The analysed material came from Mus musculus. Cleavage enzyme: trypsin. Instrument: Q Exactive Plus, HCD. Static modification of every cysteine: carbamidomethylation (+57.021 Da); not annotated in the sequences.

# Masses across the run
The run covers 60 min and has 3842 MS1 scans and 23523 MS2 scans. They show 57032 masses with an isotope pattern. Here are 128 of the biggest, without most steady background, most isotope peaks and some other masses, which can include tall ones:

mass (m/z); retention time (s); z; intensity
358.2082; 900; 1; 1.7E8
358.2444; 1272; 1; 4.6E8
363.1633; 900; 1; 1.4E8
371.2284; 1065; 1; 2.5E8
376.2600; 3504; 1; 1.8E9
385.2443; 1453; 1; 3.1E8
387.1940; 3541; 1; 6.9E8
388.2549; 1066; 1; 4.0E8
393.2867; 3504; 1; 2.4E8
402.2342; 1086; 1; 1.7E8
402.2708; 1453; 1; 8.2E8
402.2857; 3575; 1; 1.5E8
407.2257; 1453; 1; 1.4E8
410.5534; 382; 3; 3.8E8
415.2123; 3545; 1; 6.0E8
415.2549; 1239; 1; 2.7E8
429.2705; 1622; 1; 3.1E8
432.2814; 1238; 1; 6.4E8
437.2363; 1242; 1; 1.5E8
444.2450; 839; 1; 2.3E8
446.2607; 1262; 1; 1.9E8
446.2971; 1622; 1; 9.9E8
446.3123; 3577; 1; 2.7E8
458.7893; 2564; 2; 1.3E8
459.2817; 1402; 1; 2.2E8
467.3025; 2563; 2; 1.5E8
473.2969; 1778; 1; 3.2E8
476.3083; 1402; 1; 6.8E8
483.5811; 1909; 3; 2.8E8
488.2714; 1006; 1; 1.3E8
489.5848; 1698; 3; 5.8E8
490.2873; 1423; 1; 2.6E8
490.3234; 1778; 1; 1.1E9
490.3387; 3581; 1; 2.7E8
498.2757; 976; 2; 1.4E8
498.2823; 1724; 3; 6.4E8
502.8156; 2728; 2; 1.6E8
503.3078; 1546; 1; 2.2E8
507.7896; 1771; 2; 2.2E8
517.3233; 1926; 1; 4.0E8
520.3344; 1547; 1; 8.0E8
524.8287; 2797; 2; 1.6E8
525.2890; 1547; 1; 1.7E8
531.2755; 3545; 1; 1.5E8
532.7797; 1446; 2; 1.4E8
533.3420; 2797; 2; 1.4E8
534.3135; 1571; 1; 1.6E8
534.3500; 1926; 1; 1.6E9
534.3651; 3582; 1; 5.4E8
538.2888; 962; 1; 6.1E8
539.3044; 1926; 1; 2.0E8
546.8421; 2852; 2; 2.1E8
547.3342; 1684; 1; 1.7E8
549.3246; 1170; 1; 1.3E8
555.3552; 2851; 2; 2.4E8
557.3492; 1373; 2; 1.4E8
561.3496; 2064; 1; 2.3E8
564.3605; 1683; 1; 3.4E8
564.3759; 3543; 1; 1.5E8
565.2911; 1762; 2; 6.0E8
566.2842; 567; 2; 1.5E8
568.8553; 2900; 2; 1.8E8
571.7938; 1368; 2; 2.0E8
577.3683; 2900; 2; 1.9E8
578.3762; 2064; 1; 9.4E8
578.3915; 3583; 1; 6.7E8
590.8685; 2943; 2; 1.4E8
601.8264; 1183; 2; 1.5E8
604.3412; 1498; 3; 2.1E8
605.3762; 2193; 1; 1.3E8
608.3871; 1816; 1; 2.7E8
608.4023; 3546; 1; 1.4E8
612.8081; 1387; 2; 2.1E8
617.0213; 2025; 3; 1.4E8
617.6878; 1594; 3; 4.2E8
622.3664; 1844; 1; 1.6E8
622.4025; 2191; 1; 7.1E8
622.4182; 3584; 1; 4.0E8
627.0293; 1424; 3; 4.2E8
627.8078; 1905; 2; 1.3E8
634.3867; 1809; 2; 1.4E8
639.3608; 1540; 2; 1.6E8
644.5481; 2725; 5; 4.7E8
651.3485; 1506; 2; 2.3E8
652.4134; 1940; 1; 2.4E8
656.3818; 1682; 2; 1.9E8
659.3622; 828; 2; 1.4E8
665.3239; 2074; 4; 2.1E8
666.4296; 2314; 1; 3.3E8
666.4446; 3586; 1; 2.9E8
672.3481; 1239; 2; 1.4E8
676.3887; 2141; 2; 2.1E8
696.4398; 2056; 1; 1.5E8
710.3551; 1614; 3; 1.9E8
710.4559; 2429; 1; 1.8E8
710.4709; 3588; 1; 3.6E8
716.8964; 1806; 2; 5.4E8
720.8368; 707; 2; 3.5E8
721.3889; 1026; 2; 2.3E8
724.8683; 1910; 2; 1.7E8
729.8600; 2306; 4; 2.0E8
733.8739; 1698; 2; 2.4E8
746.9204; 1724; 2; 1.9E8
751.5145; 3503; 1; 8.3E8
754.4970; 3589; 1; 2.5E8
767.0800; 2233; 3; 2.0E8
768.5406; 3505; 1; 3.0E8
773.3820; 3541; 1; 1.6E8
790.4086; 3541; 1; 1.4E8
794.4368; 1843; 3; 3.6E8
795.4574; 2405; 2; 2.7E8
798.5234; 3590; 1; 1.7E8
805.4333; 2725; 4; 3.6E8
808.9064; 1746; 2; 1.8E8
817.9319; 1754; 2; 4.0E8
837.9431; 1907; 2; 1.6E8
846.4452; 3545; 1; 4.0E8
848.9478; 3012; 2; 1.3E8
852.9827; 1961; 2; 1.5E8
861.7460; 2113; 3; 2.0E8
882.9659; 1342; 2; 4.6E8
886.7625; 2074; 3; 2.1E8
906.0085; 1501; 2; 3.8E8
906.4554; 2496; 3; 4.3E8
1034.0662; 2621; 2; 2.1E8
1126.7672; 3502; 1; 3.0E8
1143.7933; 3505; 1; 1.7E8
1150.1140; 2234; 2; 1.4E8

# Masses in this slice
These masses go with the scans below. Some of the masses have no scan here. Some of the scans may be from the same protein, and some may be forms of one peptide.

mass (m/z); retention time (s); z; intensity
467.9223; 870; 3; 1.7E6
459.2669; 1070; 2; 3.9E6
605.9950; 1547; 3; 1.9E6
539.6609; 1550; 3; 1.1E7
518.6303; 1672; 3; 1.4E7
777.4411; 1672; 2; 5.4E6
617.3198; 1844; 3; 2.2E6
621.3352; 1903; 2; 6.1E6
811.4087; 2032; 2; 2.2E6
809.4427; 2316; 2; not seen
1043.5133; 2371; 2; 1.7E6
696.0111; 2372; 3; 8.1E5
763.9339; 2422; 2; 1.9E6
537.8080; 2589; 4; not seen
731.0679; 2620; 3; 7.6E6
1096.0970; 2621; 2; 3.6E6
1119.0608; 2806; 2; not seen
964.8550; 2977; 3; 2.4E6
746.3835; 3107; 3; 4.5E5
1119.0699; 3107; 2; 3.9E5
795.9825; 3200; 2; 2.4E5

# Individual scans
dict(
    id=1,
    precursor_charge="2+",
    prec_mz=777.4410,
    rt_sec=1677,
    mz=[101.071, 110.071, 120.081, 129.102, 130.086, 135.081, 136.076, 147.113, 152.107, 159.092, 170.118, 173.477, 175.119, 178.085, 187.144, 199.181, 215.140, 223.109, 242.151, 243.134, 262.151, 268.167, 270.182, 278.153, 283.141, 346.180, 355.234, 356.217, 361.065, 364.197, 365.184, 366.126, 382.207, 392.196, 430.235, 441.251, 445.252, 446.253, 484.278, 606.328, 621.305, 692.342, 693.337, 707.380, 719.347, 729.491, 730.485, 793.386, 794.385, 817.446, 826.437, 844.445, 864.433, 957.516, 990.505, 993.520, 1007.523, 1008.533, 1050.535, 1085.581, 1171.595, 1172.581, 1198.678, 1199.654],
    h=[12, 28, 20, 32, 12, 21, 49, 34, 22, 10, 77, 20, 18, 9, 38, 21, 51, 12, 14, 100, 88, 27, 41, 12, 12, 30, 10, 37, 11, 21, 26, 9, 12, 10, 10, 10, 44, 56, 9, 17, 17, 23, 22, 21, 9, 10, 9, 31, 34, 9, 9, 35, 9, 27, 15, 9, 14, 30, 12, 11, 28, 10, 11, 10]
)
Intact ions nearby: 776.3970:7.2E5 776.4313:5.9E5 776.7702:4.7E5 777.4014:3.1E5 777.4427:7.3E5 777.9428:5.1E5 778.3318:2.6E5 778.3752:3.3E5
Peaks accounted for: 147.113: y1 +K, 278.153: y2 +M, 392.196: y3 +N, 606.328: y4 +K[hydroxyisobutyryl], 707.380: y5 +T, 844.445: y6 +H, 957.516: y7 +I, 1085.581: y8 +Q, 1198.678: y9 +L, 243.134: b2 +LE, 356.217: b3 +I, 129.102: y1-H2O, 130.086: y1-NH3, 826.437: y6-H2O, 215.140: a2, 355.234: int(ILQ), 484.278: int(EILQ), 101.071: Imm-Q, 110.071: Imm-H
Interpretation: LEILQIHTK[hydroxyisobutyryl]NMK 90%
Protein: Transitional endoplasmic reticulum ATPase (Vcp, Q01853)

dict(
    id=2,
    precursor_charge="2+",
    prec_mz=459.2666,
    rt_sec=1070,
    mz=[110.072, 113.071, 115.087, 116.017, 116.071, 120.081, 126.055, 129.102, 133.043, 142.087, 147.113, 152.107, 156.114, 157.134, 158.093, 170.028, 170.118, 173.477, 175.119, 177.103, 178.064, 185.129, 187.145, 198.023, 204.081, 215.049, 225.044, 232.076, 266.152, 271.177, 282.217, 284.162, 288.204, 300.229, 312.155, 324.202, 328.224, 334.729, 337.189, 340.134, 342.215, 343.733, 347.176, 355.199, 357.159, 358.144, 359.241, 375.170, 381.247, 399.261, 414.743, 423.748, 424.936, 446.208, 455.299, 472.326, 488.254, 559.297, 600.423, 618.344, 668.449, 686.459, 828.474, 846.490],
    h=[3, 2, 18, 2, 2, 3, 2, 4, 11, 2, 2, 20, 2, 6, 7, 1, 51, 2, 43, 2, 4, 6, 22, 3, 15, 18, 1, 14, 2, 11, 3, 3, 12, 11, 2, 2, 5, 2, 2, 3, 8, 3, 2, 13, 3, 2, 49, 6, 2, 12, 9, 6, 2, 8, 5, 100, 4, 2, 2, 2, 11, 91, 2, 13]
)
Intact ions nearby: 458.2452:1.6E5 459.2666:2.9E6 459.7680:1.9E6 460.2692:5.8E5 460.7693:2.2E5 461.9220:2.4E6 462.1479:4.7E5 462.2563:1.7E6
Peaks accounted for: 175.119: y1 +R, 288.204: y2 +I, 359.241: y3 +A, 472.326: y4 +L, 686.459: y5 +K[hydroxyisobutyryl], 343.733: y5++, 846.490: y6 +C, 423.748: y6++, 232.076: b2 +AC, 446.208: b3 +K[hydroxyisobutyryl], 559.297: b4 +L, 158.093: y1-NH3, 271.177: y2-NH3, 342.215: y3-NH3, 455.299: y4-NH3, 204.081: a2, 157.134: int(LA-CO), 185.129: int(LA), 300.229: int(K[hydroxyisobutyryl]L-CO), 328.224: int(K[hydroxyisobutyryl]L), 347.176: int(CK[hydroxyisobutyryl]-CO), 375.170: int(CK[hydroxyisobutyryl]), 399.261: int(K[hydroxyisobutyryl]LA), 488.254: int(CK[hydroxyisobutyryl]L), 133.043: Imm-C(cam)
Interpretation: ACK[hydroxyisobutyryl]LAIR 90%
Protein: Transitional endoplasmic reticulum ATPase (Vcp, Q01853)

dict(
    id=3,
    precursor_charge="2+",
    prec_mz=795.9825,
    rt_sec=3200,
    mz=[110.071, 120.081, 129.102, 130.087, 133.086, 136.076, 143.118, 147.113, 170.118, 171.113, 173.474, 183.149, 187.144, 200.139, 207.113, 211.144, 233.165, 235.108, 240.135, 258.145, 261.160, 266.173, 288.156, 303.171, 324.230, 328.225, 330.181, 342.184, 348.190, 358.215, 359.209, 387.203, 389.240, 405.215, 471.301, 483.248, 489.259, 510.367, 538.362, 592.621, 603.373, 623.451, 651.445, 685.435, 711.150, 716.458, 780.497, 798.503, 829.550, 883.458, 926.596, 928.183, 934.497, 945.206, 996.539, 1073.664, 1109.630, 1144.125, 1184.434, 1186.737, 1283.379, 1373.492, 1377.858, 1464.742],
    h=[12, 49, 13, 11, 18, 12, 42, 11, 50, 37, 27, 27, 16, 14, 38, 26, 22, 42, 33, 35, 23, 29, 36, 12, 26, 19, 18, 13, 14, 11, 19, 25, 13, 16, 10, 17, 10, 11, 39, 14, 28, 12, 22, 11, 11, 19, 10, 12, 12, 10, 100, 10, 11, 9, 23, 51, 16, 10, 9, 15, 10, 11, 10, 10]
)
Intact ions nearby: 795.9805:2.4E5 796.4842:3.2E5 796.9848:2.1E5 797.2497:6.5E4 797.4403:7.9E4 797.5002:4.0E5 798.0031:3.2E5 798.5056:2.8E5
Peaks accounted for: 147.113: y1 +K, 389.240: y3 +LE, 603.373: y4 +K[hydroxyisobutyryl], 716.458: y5 +L, 829.550: y6 +L, 926.596: y7 +P, 1073.664: y8 +F, 171.113: b2 +GL, 258.145: b3 +S, 405.215: b4 +F, 129.102: y1-H2O, 130.087: y1-NH3, 240.135: b3-H2O, 387.203: b4-H2O, 143.118: a2, 324.230: int(PLL), 358.215: int(LFP), 471.301: int(LFPL), 538.362: int(PLLK[hydroxyisobutyryl]), 651.445: int(PLLK[hydroxyisobutyryl]L), 120.081: Imm-F
Interpretation: GLSFLFPLLK[hydroxyisobutyryl]LEK 90%
Protein: Eukaryotic translation initiation factor 4 gamma 2 (Eif4g2, Q62448)

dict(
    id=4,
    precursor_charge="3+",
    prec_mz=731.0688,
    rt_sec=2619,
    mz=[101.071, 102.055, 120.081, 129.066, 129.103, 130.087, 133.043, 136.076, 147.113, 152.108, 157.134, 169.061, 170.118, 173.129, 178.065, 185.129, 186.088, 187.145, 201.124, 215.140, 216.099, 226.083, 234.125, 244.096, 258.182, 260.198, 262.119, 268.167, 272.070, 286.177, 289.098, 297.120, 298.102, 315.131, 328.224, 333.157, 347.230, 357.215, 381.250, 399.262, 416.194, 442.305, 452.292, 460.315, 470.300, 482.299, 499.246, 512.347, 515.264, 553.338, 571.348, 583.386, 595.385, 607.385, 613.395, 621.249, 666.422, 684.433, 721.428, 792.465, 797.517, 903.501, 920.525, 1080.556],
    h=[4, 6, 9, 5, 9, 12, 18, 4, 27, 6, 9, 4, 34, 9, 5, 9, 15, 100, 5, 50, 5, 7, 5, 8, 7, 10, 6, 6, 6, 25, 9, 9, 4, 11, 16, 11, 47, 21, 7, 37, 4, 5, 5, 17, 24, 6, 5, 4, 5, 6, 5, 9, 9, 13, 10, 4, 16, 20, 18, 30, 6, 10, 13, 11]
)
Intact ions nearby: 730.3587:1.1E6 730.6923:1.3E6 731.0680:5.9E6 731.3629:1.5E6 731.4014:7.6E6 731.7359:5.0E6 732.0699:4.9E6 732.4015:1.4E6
Peaks accounted for: 147.113: y1 +K, 260.198: y2 +I, 347.230: y3 +S, 460.315: y4 +I, 607.385: y5 +F, 721.428: y6 +N, 792.465: y7 +A, 920.525: y8 +Q, 1080.556: y9 +C, 215.140: b2 +TL, 328.224: b3 +L, 399.262: b4 +A, 613.395: b5 +K[hydroxyisobutyryl], 684.433: b6 +A, 797.517: b7 +I, 129.103: y1-H2O, 130.087: y1-NH3, 442.305: y4-H2O, 903.501: y8-NH3, 381.250: b4-H2O, 595.385: b5-H2O, 666.422: b6-H2O, 187.145: a2, 157.134: int(LA-CO), 173.129: int(IS-CO), 185.129: int(LA), 186.088: int(AN), 201.124: int(IS), 216.099: int(NE-CO), 226.083: int(NE-H2O), 234.125: int(NF-CO), 244.096: int(NE), 258.182: int(AK[hydroxyisobutyryl]-CO), 262.119: int(NF), 286.177: int(AK[hydroxyisobutyryl]), 289.098: int(CQ), 297.120: int(ANE-H2O), 315.131: int(ANE), 333.157: int(ANF), 357.215: int(AK[hydroxyisobutyryl]A), 470.300: int(LAK[hydroxyisobutyryl]A), 512.347: int(LLAK[hydroxyisobutyryl]), 101.071: Imm-Q, 102.055: Imm-E, 120.081: Imm-F, 133.043: Imm-C(cam)
Interpretation: TLLAK[hydroxyisobutyryl]AIANECQANFISIK 90%
Protein: Transitional endoplasmic reticulum ATPase (Vcp, Q01853)

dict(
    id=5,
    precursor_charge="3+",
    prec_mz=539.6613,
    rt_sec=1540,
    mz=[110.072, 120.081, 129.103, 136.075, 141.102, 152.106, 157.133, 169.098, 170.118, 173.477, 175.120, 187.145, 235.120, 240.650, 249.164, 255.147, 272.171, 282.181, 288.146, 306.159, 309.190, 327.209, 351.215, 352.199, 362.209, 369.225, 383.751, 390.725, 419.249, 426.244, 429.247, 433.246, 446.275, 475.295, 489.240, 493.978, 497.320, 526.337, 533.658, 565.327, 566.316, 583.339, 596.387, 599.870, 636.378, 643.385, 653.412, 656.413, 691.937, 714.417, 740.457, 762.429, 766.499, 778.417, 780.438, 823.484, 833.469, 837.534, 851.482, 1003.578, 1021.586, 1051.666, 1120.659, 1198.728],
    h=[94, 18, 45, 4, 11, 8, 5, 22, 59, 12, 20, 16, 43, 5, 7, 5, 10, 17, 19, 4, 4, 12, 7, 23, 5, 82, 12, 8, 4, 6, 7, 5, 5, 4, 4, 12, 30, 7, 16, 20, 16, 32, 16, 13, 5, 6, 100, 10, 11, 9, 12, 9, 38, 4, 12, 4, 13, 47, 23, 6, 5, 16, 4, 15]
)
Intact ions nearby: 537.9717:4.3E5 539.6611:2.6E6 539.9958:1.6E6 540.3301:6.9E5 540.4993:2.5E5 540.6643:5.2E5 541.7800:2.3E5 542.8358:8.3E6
Peaks accounted for: 175.120: y1 +R, 272.171: y2 +P, 369.225: y3 +P, 497.320: y4 +K, 249.164: y4++, 596.387: y5 +V, 653.412: y6 +G, 327.209: y6++, 766.499: y7 +I, 383.751: y7++, 837.534: y8 +A, 1051.666: y9 +K[hydroxyisobutyryl], 526.337: y9++, 1198.728: y10 +F, 599.870: y10++, 656.413: y11++ +L, 691.937: y12++ +A, 740.457: y13++ +P, 493.978: y13+++, 235.120: b2 +HP, 306.159: b3 +A, 566.316: b5 +LF, 780.438: b6 +K[hydroxyisobutyryl], 390.725: b6++, 851.482: b7 +A, 426.244: b7++, 1021.586: b9 +IG, 1120.659: b10 +V, 255.147: y2-NH3, 351.215: y3-H2O, 352.199: y3-NH3, 240.650: y4-NH3++, 636.378: y6-NH3, 288.146: b3-H2O, 762.429: b6-H2O, 833.469: b7-H2O, 1003.578: b9-H2O, 823.484: a7, 533.658: prec-H2O+++, 141.102: int(PA-CO), 169.098: int(PA), 282.181: int(PAL), 362.209: int(FK[hydroxyisobutyryl]), 433.246: int(FK[hydroxyisobutyryl]A), 475.295: int(LFK[hydroxyisobutyryl]), 643.385: int(PALFK[hydroxyisobutyryl]), 714.417: int(PALFK[hydroxyisobutyryl]A), 110.072: Imm-H, 120.081: Imm-F
Interpretation: HPALFK[hydroxyisobutyryl]AIGVKPPR 90%
Protein: Transitional endoplasmic reticulum ATPase (Vcp, Q01853)

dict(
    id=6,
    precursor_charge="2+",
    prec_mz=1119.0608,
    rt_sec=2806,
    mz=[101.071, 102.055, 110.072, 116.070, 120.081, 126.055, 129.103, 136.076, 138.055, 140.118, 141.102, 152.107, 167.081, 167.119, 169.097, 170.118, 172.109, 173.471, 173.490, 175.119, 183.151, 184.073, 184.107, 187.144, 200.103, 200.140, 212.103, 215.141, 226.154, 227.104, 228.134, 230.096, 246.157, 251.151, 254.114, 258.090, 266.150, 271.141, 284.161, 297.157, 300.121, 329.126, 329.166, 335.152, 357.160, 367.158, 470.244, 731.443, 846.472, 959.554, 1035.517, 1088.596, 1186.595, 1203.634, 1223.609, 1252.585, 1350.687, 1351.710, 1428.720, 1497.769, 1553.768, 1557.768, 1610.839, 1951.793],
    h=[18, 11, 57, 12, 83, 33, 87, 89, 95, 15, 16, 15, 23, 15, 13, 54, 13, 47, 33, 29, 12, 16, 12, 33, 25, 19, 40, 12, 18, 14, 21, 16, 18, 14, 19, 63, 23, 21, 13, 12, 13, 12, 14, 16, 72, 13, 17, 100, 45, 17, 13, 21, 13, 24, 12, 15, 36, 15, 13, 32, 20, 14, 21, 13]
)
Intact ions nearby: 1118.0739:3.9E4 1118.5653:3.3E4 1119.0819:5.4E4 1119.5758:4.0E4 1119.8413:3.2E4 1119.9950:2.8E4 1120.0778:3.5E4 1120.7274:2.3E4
Peaks accounted for: 175.119: y1 +R, 246.157: y2 +A, 731.443: y6, 846.472: y7 +D, 959.554: y8 +L, 1088.596: y9 +E, 1203.634: y10 +D, 1350.687: y11 +F, 1497.769: y12 +F, 1610.839: y13 +L, 200.103: b2 +QA, 271.141: b3 +A, 1186.595: y10-NH3, 254.114: b3-NH3, 101.071: a1, 172.109: a2, 357.160: int(PCV), 470.244: int(PCVL), 102.055: Imm-E, 120.081: Imm-F
Interpretation: QAAPCVLFFDELDSIAK[hydroxyisobutyryl]AR 65%
Protein: Transitional endoplasmic reticulum ATPase (Vcp, Q01853), if the peptide is right

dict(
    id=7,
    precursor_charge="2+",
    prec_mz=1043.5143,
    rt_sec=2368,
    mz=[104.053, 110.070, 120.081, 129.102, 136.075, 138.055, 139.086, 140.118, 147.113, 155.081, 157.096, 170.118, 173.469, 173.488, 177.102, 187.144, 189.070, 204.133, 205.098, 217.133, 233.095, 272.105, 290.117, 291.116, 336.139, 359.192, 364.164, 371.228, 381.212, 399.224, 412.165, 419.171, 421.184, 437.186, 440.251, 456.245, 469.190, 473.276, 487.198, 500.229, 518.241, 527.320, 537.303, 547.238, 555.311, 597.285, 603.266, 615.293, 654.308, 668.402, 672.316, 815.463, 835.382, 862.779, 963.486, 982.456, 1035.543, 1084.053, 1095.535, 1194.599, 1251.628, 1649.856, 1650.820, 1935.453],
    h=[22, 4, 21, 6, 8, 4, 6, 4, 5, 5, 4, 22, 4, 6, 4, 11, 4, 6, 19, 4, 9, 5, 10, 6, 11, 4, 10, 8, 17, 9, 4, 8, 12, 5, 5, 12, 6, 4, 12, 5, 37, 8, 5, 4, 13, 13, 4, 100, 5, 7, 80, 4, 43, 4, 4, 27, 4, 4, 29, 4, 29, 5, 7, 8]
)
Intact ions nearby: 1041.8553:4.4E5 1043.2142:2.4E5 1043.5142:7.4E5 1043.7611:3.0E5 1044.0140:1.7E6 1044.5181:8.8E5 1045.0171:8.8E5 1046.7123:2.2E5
Peaks accounted for: 147.113: y1 +K, 204.133: y2 +G, 364.164: y3 +C, 421.184: y4 +G, 518.241: y5 +P, 615.293: y6 +P, 672.316: y7 +G, 835.382: y8 +Y, 982.456: y9 +F, 1095.535: y10 +L, 1194.599: y11 +V, 1649.856: y15, 205.098: b2 +FG, 336.139: b3 +M, 437.186: b4 +T, 1251.628: b11, 129.102: y1-H2O, 419.171: b4-H2O, 603.266: b6-H2O, 177.102: a2, 155.081: int(GP), 157.096: int(GV), 189.070: int(GM), 233.095: int(MT), 272.105: int(GMT-H2O), 290.117: int(GMT), 359.192: int(SK[hydroxyisobutyryl]G), 371.228: int(K[hydroxyisobutyryl]GV), 381.212: int(PSK[hydroxyisobutyryl]-H2O), 399.224: int(PSK[hydroxyisobutyryl]), 412.165: int(PPGC), 456.245: int(PSK[hydroxyisobutyryl]G), 469.190: int(PPGCG), 555.311: int(PSK[hydroxyisobutyryl]GV), 668.402: int(PSK[hydroxyisobutyryl]GVL), 104.053: Imm-M, 120.081: Imm-F, 136.075: Imm-Y
Interpretation: FGMTPSK[hydroxyisobutyryl]GVLFYGPPGCGK 90%
Protein: Transitional endoplasmic reticulum ATPase (Vcp, Q01853)

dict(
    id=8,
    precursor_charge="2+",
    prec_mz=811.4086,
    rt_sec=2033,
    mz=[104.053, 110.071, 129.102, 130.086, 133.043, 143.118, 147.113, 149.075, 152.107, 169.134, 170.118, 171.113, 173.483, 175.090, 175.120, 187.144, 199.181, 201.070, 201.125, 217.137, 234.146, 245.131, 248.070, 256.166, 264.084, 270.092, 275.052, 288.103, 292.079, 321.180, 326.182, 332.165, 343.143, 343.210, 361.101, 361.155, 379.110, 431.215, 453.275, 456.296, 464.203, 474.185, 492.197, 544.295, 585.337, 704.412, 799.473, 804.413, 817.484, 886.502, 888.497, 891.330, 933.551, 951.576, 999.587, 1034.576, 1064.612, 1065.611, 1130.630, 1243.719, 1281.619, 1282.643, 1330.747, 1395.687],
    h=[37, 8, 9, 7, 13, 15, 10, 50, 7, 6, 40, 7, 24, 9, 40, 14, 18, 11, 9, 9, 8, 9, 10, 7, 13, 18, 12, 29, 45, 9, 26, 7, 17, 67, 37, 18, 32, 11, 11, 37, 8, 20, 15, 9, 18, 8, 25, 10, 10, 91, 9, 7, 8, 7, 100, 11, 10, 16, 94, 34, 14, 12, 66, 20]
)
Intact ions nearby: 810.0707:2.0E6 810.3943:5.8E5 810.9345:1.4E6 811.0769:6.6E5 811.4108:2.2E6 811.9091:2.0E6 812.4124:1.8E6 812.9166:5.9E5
Peaks accounted for: 175.120: y1 +R, 343.210: y3 +PA, 456.296: y4 +L, 585.337: y5 +E, 799.473: y6 +K[hydroxyisobutyryl], 886.502: y7 +S, 999.587: y8 +L, 1130.630: y9 +M, 1243.719: y10 +L, 1330.747: y11 +S, 292.079: b2 +MC, 379.110: b3 +S, 492.197: b4 +L, 326.182: y3-NH3, 361.101: b3-H2O, 474.185: b4-H2O, 264.084: a2, 464.203: a4, 201.125: int(SL), 217.137: int(LM-CO), 245.131: int(LM), 248.070: int(CS), 332.165: int(SLM), 343.143: int(CSL-H2O), 361.155: int(CSL), 431.215: int(SK[hydroxyisobutyryl]E), 104.053: Imm-M, 133.043: Imm-C(cam)
Interpretation: MCSLMLSK[hydroxyisobutyryl]ELPAR 90%
Protein: Eukaryotic translation initiation factor 4 gamma 2 (Eif4g2, Q62448)

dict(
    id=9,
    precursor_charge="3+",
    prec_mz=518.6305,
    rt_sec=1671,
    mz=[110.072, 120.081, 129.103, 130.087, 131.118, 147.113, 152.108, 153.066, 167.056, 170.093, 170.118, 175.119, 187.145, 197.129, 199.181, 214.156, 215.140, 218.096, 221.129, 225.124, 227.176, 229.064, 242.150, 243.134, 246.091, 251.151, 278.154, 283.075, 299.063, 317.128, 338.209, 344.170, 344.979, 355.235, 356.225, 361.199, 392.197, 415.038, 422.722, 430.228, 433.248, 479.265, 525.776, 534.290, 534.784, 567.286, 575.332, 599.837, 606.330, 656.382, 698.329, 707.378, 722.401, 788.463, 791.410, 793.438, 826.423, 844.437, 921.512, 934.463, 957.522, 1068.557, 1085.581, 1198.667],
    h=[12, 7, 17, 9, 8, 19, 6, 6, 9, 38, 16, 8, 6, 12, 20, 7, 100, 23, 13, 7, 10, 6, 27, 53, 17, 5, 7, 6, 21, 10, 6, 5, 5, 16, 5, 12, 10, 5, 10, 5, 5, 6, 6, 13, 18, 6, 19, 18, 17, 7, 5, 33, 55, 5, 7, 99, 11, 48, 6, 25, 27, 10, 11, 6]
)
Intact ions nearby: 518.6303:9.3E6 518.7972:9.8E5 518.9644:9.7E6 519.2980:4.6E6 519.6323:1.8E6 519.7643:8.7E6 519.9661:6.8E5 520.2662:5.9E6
Same neutral mass as scan 1, in a different charge state and at about the same time. Recurring here: that scan's y2, y3, y4, y5, y6, y7, y8 and y9.
Peaks accounted for: 147.113: y1 +K, 278.154: y2 +M, 392.197: y3 +N, 606.330: y4 +K[hydroxyisobutyryl], 707.378: y5 +T, 844.437: y6 +H, 422.722: y6++, 957.522: y7 +I, 479.265: y7++, 1085.581: y8 +Q, 1198.667: y9 +L, 599.837: y9++, 656.382: y10++ +I, 243.134: b2 +LE, 129.103: y1-H2O, 130.087: y1-NH3, 826.423: y6-H2O, 1068.557: y8-NH3, 534.290: y8-H2O++, 534.784: y8-NH3++, 225.124: b2-H2O, 338.209: b3-H2O, 215.140: a2, 199.181: int(IL-CO), 214.156: int(LQ-CO), 218.096: int(NM-CO), 227.176: int(IL), 242.150: int(LQ), 246.091: int(NM), 251.151: int(IH), 355.235: int(ILQ), 430.228: int(TK[hydroxyisobutyryl]N), 110.072: Imm-H
Interpretation: LEILQIHTK[hydroxyisobutyryl]NMK 90%
Protein: Transitional endoplasmic reticulum ATPase (Vcp, Q01853)

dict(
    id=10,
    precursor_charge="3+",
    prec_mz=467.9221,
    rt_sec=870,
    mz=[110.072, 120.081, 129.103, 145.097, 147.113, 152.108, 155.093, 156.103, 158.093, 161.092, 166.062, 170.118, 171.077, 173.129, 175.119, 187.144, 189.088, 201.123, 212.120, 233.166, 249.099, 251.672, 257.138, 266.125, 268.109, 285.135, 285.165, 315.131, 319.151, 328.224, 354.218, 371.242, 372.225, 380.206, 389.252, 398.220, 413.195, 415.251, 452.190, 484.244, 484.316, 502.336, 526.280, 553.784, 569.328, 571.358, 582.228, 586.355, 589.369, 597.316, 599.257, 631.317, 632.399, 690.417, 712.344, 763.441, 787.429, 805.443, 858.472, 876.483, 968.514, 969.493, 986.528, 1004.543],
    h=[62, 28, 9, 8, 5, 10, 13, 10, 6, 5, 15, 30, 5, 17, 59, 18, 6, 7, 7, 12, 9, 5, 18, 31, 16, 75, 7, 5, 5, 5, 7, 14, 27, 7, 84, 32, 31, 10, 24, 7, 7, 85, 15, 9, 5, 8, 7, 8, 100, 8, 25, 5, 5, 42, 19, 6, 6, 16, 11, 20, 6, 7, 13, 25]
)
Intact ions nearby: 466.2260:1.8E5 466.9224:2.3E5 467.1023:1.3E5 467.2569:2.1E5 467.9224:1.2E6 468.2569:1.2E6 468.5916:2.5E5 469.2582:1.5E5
Peaks accounted for: 175.119: y1 +R, 389.252: y2 +K[hydroxyisobutyryl], 502.336: y3 +L, 251.672: y3++, 589.369: y4 +S, 690.417: y5 +T, 805.443: y6 +D, 876.483: y7 +A, 1004.543: y8 +Q, 398.220: b3 +IFH, 526.280: b4 +Q, 597.316: b5 +A, 712.344: b6 +D, 158.093: y1-NH3, 371.242: y2-H2O, 372.225: y2-NH3, 571.358: y4-H2O, 787.429: y6-H2O, 858.472: y7-H2O, 986.528: y8-H2O, 380.206: b3-H2O, 233.166: a2, 161.092: int(TS-CO), 171.077: int(TS-H2O), 173.129: int(SL-CO), 189.088: int(TS), 201.123: int(SL), 257.138: int(FH-CO), 266.125: int(HQ), 285.135: int(FH), 315.131: int(QAD), 328.224: int(LK[hydroxyisobutyryl]), 413.195: int(FHQ), 452.190: int(HQAD), 110.072: Imm-H, 120.081: Imm-F
Interpretation: IFHQADTSLK[hydroxyisobutyryl]R 90%
Protein: Long-chain-fatty-acid--CoA ligase 6 (Acsl6, Q91WC3)

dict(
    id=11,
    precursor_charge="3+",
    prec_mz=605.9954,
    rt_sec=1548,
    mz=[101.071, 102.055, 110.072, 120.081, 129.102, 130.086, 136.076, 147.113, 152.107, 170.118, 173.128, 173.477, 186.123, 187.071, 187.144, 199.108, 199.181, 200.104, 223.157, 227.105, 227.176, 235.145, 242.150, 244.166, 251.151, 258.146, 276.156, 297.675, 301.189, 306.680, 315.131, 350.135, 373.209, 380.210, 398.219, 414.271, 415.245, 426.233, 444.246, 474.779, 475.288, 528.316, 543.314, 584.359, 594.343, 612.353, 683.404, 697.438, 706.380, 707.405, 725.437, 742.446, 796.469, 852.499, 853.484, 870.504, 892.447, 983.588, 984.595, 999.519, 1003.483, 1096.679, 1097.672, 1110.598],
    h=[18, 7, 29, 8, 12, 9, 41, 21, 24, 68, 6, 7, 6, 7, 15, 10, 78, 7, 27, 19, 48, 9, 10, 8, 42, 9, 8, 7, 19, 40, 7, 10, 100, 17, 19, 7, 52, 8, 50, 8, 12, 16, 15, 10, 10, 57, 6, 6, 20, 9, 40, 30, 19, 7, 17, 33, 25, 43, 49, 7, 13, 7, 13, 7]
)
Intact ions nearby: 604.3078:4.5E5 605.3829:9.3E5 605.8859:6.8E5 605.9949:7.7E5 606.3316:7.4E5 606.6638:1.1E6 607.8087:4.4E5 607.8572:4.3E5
Peaks accounted for: 147.113: y1 +K, 276.156: y2 +E, 373.209: y3 +P, 444.246: y4 +A, 543.314: y5 +V, 706.380: y6 +Y, 892.447: y8 +GE, 251.151: b2 +HI, 398.219: b3 +F, 612.353: b4 +K[hydroxyisobutyryl], 306.680: b4++, 725.437: b5 +L, 796.469: b6 +A, 1110.598: b9 +QGE, 129.102: y1-H2O, 130.086: y1-NH3, 258.146: y2-H2O, 426.233: y4-H2O, 1003.483: y9-NH3, 380.210: b3-H2O, 594.343: b4-H2O, 297.675: b4-H2O++, 223.157: a2, 584.359: a4, 697.438: a5, 187.071: int(GE), 199.108: int(PE-CO), 200.104: int(AQ), 227.105: int(PE), 315.131: int(QGE), 350.135: int(GEY), 101.071: Imm-Q, 102.055: Imm-E, 110.072: Imm-H, 120.081: Imm-F, 136.076: Imm-Y
Interpretation: HIFK[hydroxyisobutyryl]LAQGEYVAPEK 90%
Protein: Long-chain-fatty-acid--CoA ligase 6 (Acsl6, Q91WC3)

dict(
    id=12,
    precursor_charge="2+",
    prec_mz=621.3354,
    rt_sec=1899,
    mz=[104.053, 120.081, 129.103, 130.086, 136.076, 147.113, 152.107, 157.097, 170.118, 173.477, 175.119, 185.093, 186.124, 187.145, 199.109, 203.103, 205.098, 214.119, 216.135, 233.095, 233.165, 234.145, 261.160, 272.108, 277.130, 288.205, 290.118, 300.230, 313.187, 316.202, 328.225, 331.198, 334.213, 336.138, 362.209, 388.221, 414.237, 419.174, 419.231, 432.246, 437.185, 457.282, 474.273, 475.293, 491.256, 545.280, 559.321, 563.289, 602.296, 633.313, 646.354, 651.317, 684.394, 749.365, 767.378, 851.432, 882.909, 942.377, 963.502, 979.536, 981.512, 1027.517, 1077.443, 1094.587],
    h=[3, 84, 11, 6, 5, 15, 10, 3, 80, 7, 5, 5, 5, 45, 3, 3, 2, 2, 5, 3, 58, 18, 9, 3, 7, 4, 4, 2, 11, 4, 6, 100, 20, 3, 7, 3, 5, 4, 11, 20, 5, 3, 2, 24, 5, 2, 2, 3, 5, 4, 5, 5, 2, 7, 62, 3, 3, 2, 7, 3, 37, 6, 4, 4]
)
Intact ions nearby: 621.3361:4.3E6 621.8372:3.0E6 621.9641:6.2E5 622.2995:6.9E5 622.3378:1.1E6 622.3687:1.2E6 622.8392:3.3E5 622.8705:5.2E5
Peaks accounted for: 147.113: y1 +K, 234.145: y2 +S, 331.198: y3 +P, 432.246: y4 +T, 563.289: y5 +M, 767.378: y7 +FG, 981.512: y8 +K[hydroxyisobutyryl], 491.256: y8++, 1094.587: y9 +L, 261.160: b2 +FL, 475.293: b3 +K[hydroxyisobutyryl], 129.103: y1-H2O, 130.086: y1-NH3, 216.135: y2-H2O, 313.187: y3-H2O, 414.237: y4-H2O, 545.280: y5-H2O, 602.296: y6-H2O, 749.365: y7-H2O, 963.502: y8-H2O, 457.282: b3-H2O, 233.165: a2, 157.097: int(PS-CO), 185.093: int(PS), 199.109: int(TP), 205.098: int(FG), 233.095: int(MT), 272.108: int(GMT-H2O), 290.118: int(GMT), 300.230: int(LK[hydroxyisobutyryl]-CO), 328.225: int(LK[hydroxyisobutyryl]), 334.213: int(K[hydroxyisobutyryl]F-CO), 336.138: int(FGM), 362.209: int(K[hydroxyisobutyryl]F), 419.231: int(K[hydroxyisobutyryl]FG), 437.185: int(FGMT), 104.053: Imm-M, 120.081: Imm-F
Interpretation: FLK[hydroxyisobutyryl]FGMTPSK 90%
Protein: Transitional endoplasmic reticulum ATPase (Vcp, Q01853)

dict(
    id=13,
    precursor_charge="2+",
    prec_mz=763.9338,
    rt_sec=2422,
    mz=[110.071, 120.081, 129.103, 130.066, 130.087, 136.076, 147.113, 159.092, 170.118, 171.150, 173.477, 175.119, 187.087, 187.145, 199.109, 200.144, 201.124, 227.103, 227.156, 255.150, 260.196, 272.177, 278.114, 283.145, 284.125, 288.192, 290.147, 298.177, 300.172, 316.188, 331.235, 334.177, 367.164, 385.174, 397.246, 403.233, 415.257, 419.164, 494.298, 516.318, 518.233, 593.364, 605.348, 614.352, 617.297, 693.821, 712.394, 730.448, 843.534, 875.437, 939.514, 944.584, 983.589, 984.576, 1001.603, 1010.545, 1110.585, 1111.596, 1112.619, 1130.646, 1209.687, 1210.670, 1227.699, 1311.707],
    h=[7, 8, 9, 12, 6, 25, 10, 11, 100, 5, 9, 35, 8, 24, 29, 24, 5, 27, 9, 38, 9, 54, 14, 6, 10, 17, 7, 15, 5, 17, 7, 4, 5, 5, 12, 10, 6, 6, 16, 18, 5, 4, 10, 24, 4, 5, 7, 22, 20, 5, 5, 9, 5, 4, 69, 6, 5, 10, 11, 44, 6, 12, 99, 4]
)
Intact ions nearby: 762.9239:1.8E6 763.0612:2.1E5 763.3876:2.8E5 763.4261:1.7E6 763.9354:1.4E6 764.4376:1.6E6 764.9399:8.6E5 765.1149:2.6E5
Peaks accounted for: 175.119: y1 +R, 290.147: y2 +D, 403.233: y3 +I, 516.318: y4 +I, 730.448: y5 +K[hydroxyisobutyryl], 843.534: y6 +L, 944.584: y7 +T, 1001.603: y8 +G, 1130.646: y9 +E, 1227.699: y10 +P, 614.352: y10++, 300.172: b2 +WL, 983.589: y8-H2O, 984.576: y8-NH3, 1209.687: y10-H2O, 1210.670: y10-NH3, 605.348: y10-H2O++, 272.177: a2, 199.109: int(PE-CO), 227.103: int(PE), 284.125: int(PEG), 385.174: int(PEGT), 712.394: int(PEGTLK[hydroxyisobutyryl]), 159.092: Imm-W
Interpretation: WLPEGTLK[hydroxyisobutyryl]IIDR 90%
Protein: Long-chain-fatty-acid--CoA ligase 6 (Acsl6, Q91WC3)

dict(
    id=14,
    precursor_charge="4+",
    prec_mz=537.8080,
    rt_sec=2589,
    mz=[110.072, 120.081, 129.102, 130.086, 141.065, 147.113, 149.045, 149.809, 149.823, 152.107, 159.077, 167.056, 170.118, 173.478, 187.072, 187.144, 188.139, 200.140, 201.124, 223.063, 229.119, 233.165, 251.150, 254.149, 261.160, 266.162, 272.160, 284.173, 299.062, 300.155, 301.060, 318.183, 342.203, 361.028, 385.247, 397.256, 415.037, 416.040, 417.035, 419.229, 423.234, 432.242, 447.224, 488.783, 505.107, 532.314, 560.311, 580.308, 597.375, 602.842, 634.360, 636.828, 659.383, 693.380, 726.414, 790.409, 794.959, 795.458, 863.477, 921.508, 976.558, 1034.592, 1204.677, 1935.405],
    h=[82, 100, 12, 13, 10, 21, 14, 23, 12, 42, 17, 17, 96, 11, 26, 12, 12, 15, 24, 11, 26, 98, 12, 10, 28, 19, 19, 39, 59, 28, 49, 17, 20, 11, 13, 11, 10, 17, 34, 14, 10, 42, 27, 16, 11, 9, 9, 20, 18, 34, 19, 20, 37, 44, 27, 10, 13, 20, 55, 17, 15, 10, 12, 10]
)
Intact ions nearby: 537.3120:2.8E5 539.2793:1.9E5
Peaks accounted for: 147.113: y1 +K, 284.173: y2 +H, 397.256: y3 +L, 597.375: y5 +SI, 726.414: y6 +E, 863.477: y7 +H, 432.242: y7++, 976.558: y8 +I, 488.783: y8++, 1204.677: y10 +DL, 602.842: y10++, 659.383: y11++ +L, 794.959: y13++ +GK[hydroxyisobutyryl], 261.160: b2 +FI, 318.183: b3 +G, 447.224: b4 +E, 560.311: b5 +L, 129.102: y1-H2O, 130.086: y1-NH3, 266.162: y2-H2O, 423.234: y7-H2O++, 634.360: b11-H2O++, 233.165: a2, 419.229: a4, 532.314: a5, 159.077: int(GE-CO), 187.072: int(GE), 201.124: int(SI), 229.119: int(LD), 251.150: int(IH), 272.160: int(GK[hydroxyisobutyryl]), 300.155: int(IGE), 342.203: int(LDL), 385.247: int(LGK[hydroxyisobutyryl]), 110.072: Imm-H, 120.081: Imm-F, 795.458: y13++ isotope
Interpretation: FIGELGK[hydroxyisobutyryl]LDLIHESILHK 90%
Protein: Eukaryotic translation initiation factor 4 gamma 2 (Eif4g2, Q62448)

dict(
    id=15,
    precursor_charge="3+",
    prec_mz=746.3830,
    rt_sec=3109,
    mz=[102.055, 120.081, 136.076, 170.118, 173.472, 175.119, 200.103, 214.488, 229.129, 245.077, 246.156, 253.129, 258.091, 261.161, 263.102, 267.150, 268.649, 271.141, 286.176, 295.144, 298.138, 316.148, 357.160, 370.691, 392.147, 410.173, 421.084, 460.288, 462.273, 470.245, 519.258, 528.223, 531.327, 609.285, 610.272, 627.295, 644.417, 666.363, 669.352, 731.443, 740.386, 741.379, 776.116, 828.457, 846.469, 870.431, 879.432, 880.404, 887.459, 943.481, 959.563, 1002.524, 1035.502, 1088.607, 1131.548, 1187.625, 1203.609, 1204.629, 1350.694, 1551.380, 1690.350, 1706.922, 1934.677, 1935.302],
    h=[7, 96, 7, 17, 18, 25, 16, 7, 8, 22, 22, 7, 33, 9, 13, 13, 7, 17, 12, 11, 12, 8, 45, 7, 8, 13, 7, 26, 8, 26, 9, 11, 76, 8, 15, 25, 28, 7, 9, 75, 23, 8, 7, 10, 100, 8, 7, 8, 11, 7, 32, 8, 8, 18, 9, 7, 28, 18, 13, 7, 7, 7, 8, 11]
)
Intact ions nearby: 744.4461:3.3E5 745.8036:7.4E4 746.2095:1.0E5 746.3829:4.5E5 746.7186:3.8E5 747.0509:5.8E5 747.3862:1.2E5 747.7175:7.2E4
Peaks accounted for: 175.119: y1 +R, 246.156: y2 +A, 460.288: y3 +K[hydroxyisobutyryl], 531.327: y4 +A, 644.417: y5 +I, 731.443: y6 +S, 846.469: y7 +D, 959.563: y8 +L, 1088.607: y9 +E, 1203.609: y10 +D, 1350.694: y11 +F, 200.103: b2 +QA, 271.141: b3 +A, 528.223: b5 +PC, 627.295: b6 +V, 740.386: b7 +L, 887.459: b8 +F, 229.129: y2-NH3, 828.457: y7-H2O, 253.129: b3-H2O, 609.285: b6-H2O, 610.272: b6-NH3, 870.431: b8-NH3, 1131.548: b10-H2O, 245.077: int(DE), 258.091: int(PC), 261.161: int(LF), 263.102: int(FD), 267.150: int(FF-CO), 286.176: int(AK[hydroxyisobutyryl]), 295.144: int(FF), 316.148: int(LDS), 357.160: int(PCV), 392.147: int(FDE), 410.173: int(FFD), 470.245: int(PCVL), 102.055: Imm-E, 120.081: Imm-F
Interpretation: QAAPCVLFFDELDSIAK[hydroxyisobutyryl]AR 90%
Protein: Transitional endoplasmic reticulum ATPase (Vcp, Q01853)

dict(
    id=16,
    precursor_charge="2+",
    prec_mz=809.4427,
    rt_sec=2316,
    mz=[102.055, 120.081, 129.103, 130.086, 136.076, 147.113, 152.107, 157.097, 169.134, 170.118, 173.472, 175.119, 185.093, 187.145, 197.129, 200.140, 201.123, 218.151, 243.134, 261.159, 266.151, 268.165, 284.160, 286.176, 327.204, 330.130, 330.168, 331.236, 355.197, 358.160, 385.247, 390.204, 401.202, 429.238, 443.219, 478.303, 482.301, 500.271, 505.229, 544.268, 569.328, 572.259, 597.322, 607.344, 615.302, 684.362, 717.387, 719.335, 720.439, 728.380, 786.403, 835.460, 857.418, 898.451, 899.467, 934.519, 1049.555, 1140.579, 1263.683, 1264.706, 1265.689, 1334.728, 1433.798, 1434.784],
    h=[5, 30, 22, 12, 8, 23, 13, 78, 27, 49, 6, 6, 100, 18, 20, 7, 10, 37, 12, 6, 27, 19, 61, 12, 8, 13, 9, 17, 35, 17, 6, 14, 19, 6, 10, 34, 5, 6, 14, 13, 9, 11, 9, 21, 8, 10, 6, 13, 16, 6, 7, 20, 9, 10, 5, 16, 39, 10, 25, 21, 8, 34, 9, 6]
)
Peaks accounted for: 147.113: y1 +K, 218.151: y2 +A, 331.236: y3 +L, 478.303: y4 +F, 607.344: y5 +E, 720.439: y6 +L, 835.460: y7 +D, 934.519: y8 +V, 1049.555: y9 +D, 1263.683: y10 +K[hydroxyisobutyryl], 1334.728: y11 +A, 1433.798: y12 +V, 185.093: b2 +SP, 284.160: b3 +V, 355.197: b4 +A, 569.328: b5 +K[hydroxyisobutyryl], 684.362: b6 +D, 898.451: b8 +VD, 1140.579: b10 +LE, 129.103: y1-H2O, 130.086: y1-NH3, 200.140: y2-H2O, 201.123: y2-NH3, 266.151: b3-H2O, 157.097: a2, 327.204: a4, 169.134: int(PV-CO), 197.129: int(PV), 243.134: int(LE), 261.159: int(FL), 268.165: int(PVA), 286.176: int(AK[hydroxyisobutyryl]), 330.130: int(DVD), 330.168: int(K[hydroxyisobutyryl]D), 358.160: int(DLE), 385.247: int(VAK[hydroxyisobutyryl]), 390.204: int(LEF), 401.202: int(AK[hydroxyisobutyryl]D), 429.238: int(K[hydroxyisobutyryl]DV), 482.301: int(PVAK[hydroxyisobutyryl]), 500.271: int(VAK[hydroxyisobutyryl]D), 505.229: int(DLEF), 597.322: int(PVAK[hydroxyisobutyryl]D), 102.055: Imm-E, 120.081: Imm-F
Interpretation: SPVAK[hydroxyisobutyryl]DVDLEFLAK 90%
Protein: Transitional endoplasmic reticulum ATPase (Vcp, Q01853)

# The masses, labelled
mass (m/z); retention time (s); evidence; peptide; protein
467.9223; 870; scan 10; IFHQADTSLK[hydroxyisobutyryl]R; Acsl6
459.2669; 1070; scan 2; ACK[hydroxyisobutyryl]LAIR; Vcp
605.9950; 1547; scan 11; HIFK[hydroxyisobutyryl]LAQGEYVAPEK; Acsl6
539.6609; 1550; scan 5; HPALFK[hydroxyisobutyryl]AIGVKPPR; Vcp
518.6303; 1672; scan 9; LEILQIHTK[hydroxyisobutyryl]NMK; Vcp
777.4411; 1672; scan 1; LEILQIHTK[hydroxyisobutyryl]NMK; Vcp
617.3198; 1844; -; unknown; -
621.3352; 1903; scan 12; FLK[hydroxyisobutyryl]FGMTPSK; Vcp
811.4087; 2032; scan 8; MCSLMLSK[hydroxyisobutyryl]ELPAR; Eif4g2
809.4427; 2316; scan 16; SPVAK[hydroxyisobutyryl]DVDLEFLAK; Vcp
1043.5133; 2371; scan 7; FGMTPSK[hydroxyisobutyryl]GVLFYGPPGCGK; Vcp
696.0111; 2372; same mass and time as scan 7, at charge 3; FGMTPSK[hydroxyisobutyryl]GVLFYGPPGCGK; Vcp
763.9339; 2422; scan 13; WLPEGTLK[hydroxyisobutyryl]IIDR; Acsl6
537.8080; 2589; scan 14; FIGELGK[hydroxyisobutyryl]LDLIHESILHK; Eif4g2
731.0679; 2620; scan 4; TLLAK[hydroxyisobutyryl]AIANECQANFISIK; Vcp
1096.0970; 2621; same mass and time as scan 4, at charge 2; TLLAK[hydroxyisobutyryl]AIANECQANFISIK; Vcp
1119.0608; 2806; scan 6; QAAPCVLFFDELDSIAK[hydroxyisobutyryl]AR (uncertain); Vcp, if the peptide is right
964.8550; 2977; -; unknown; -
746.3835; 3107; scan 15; QAAPCVLFFDELDSIAK[hydroxyisobutyryl]AR; Vcp
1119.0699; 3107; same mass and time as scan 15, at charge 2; QAAPCVLFFDELDSIAK[hydroxyisobutyryl]AR; Vcp
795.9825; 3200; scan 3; GLSFLFPLLK[hydroxyisobutyryl]LEK; Eif4g2

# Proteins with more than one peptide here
- Scans 1, 2, 4, 5, 7, 9, 12, 15 and 16: 8 peptides of Transitional endoplasmic reticulum ATPase (Vcp, Q01853). These scans cover residues 226-239, 378-389, 503-543, 568-586, 664-677 and 694-700 of its 806 residues. Scan 6 may belong here too.
- Scans 3, 8 and 14: 3 peptides of Eukaryotic translation initiation factor 4 gamma 2 (Eif4g2, Q62448). These scans cover residues 213-230, 281-293 and 722-734 of its 906 residues.
- Scans 10, 11 and 13: 3 peptides of Long-chain-fatty-acid--CoA ligase 6 (Acsl6, Q91WC3). These scans cover residues 377-387, 544-555 and 558-572 of its 697 residues.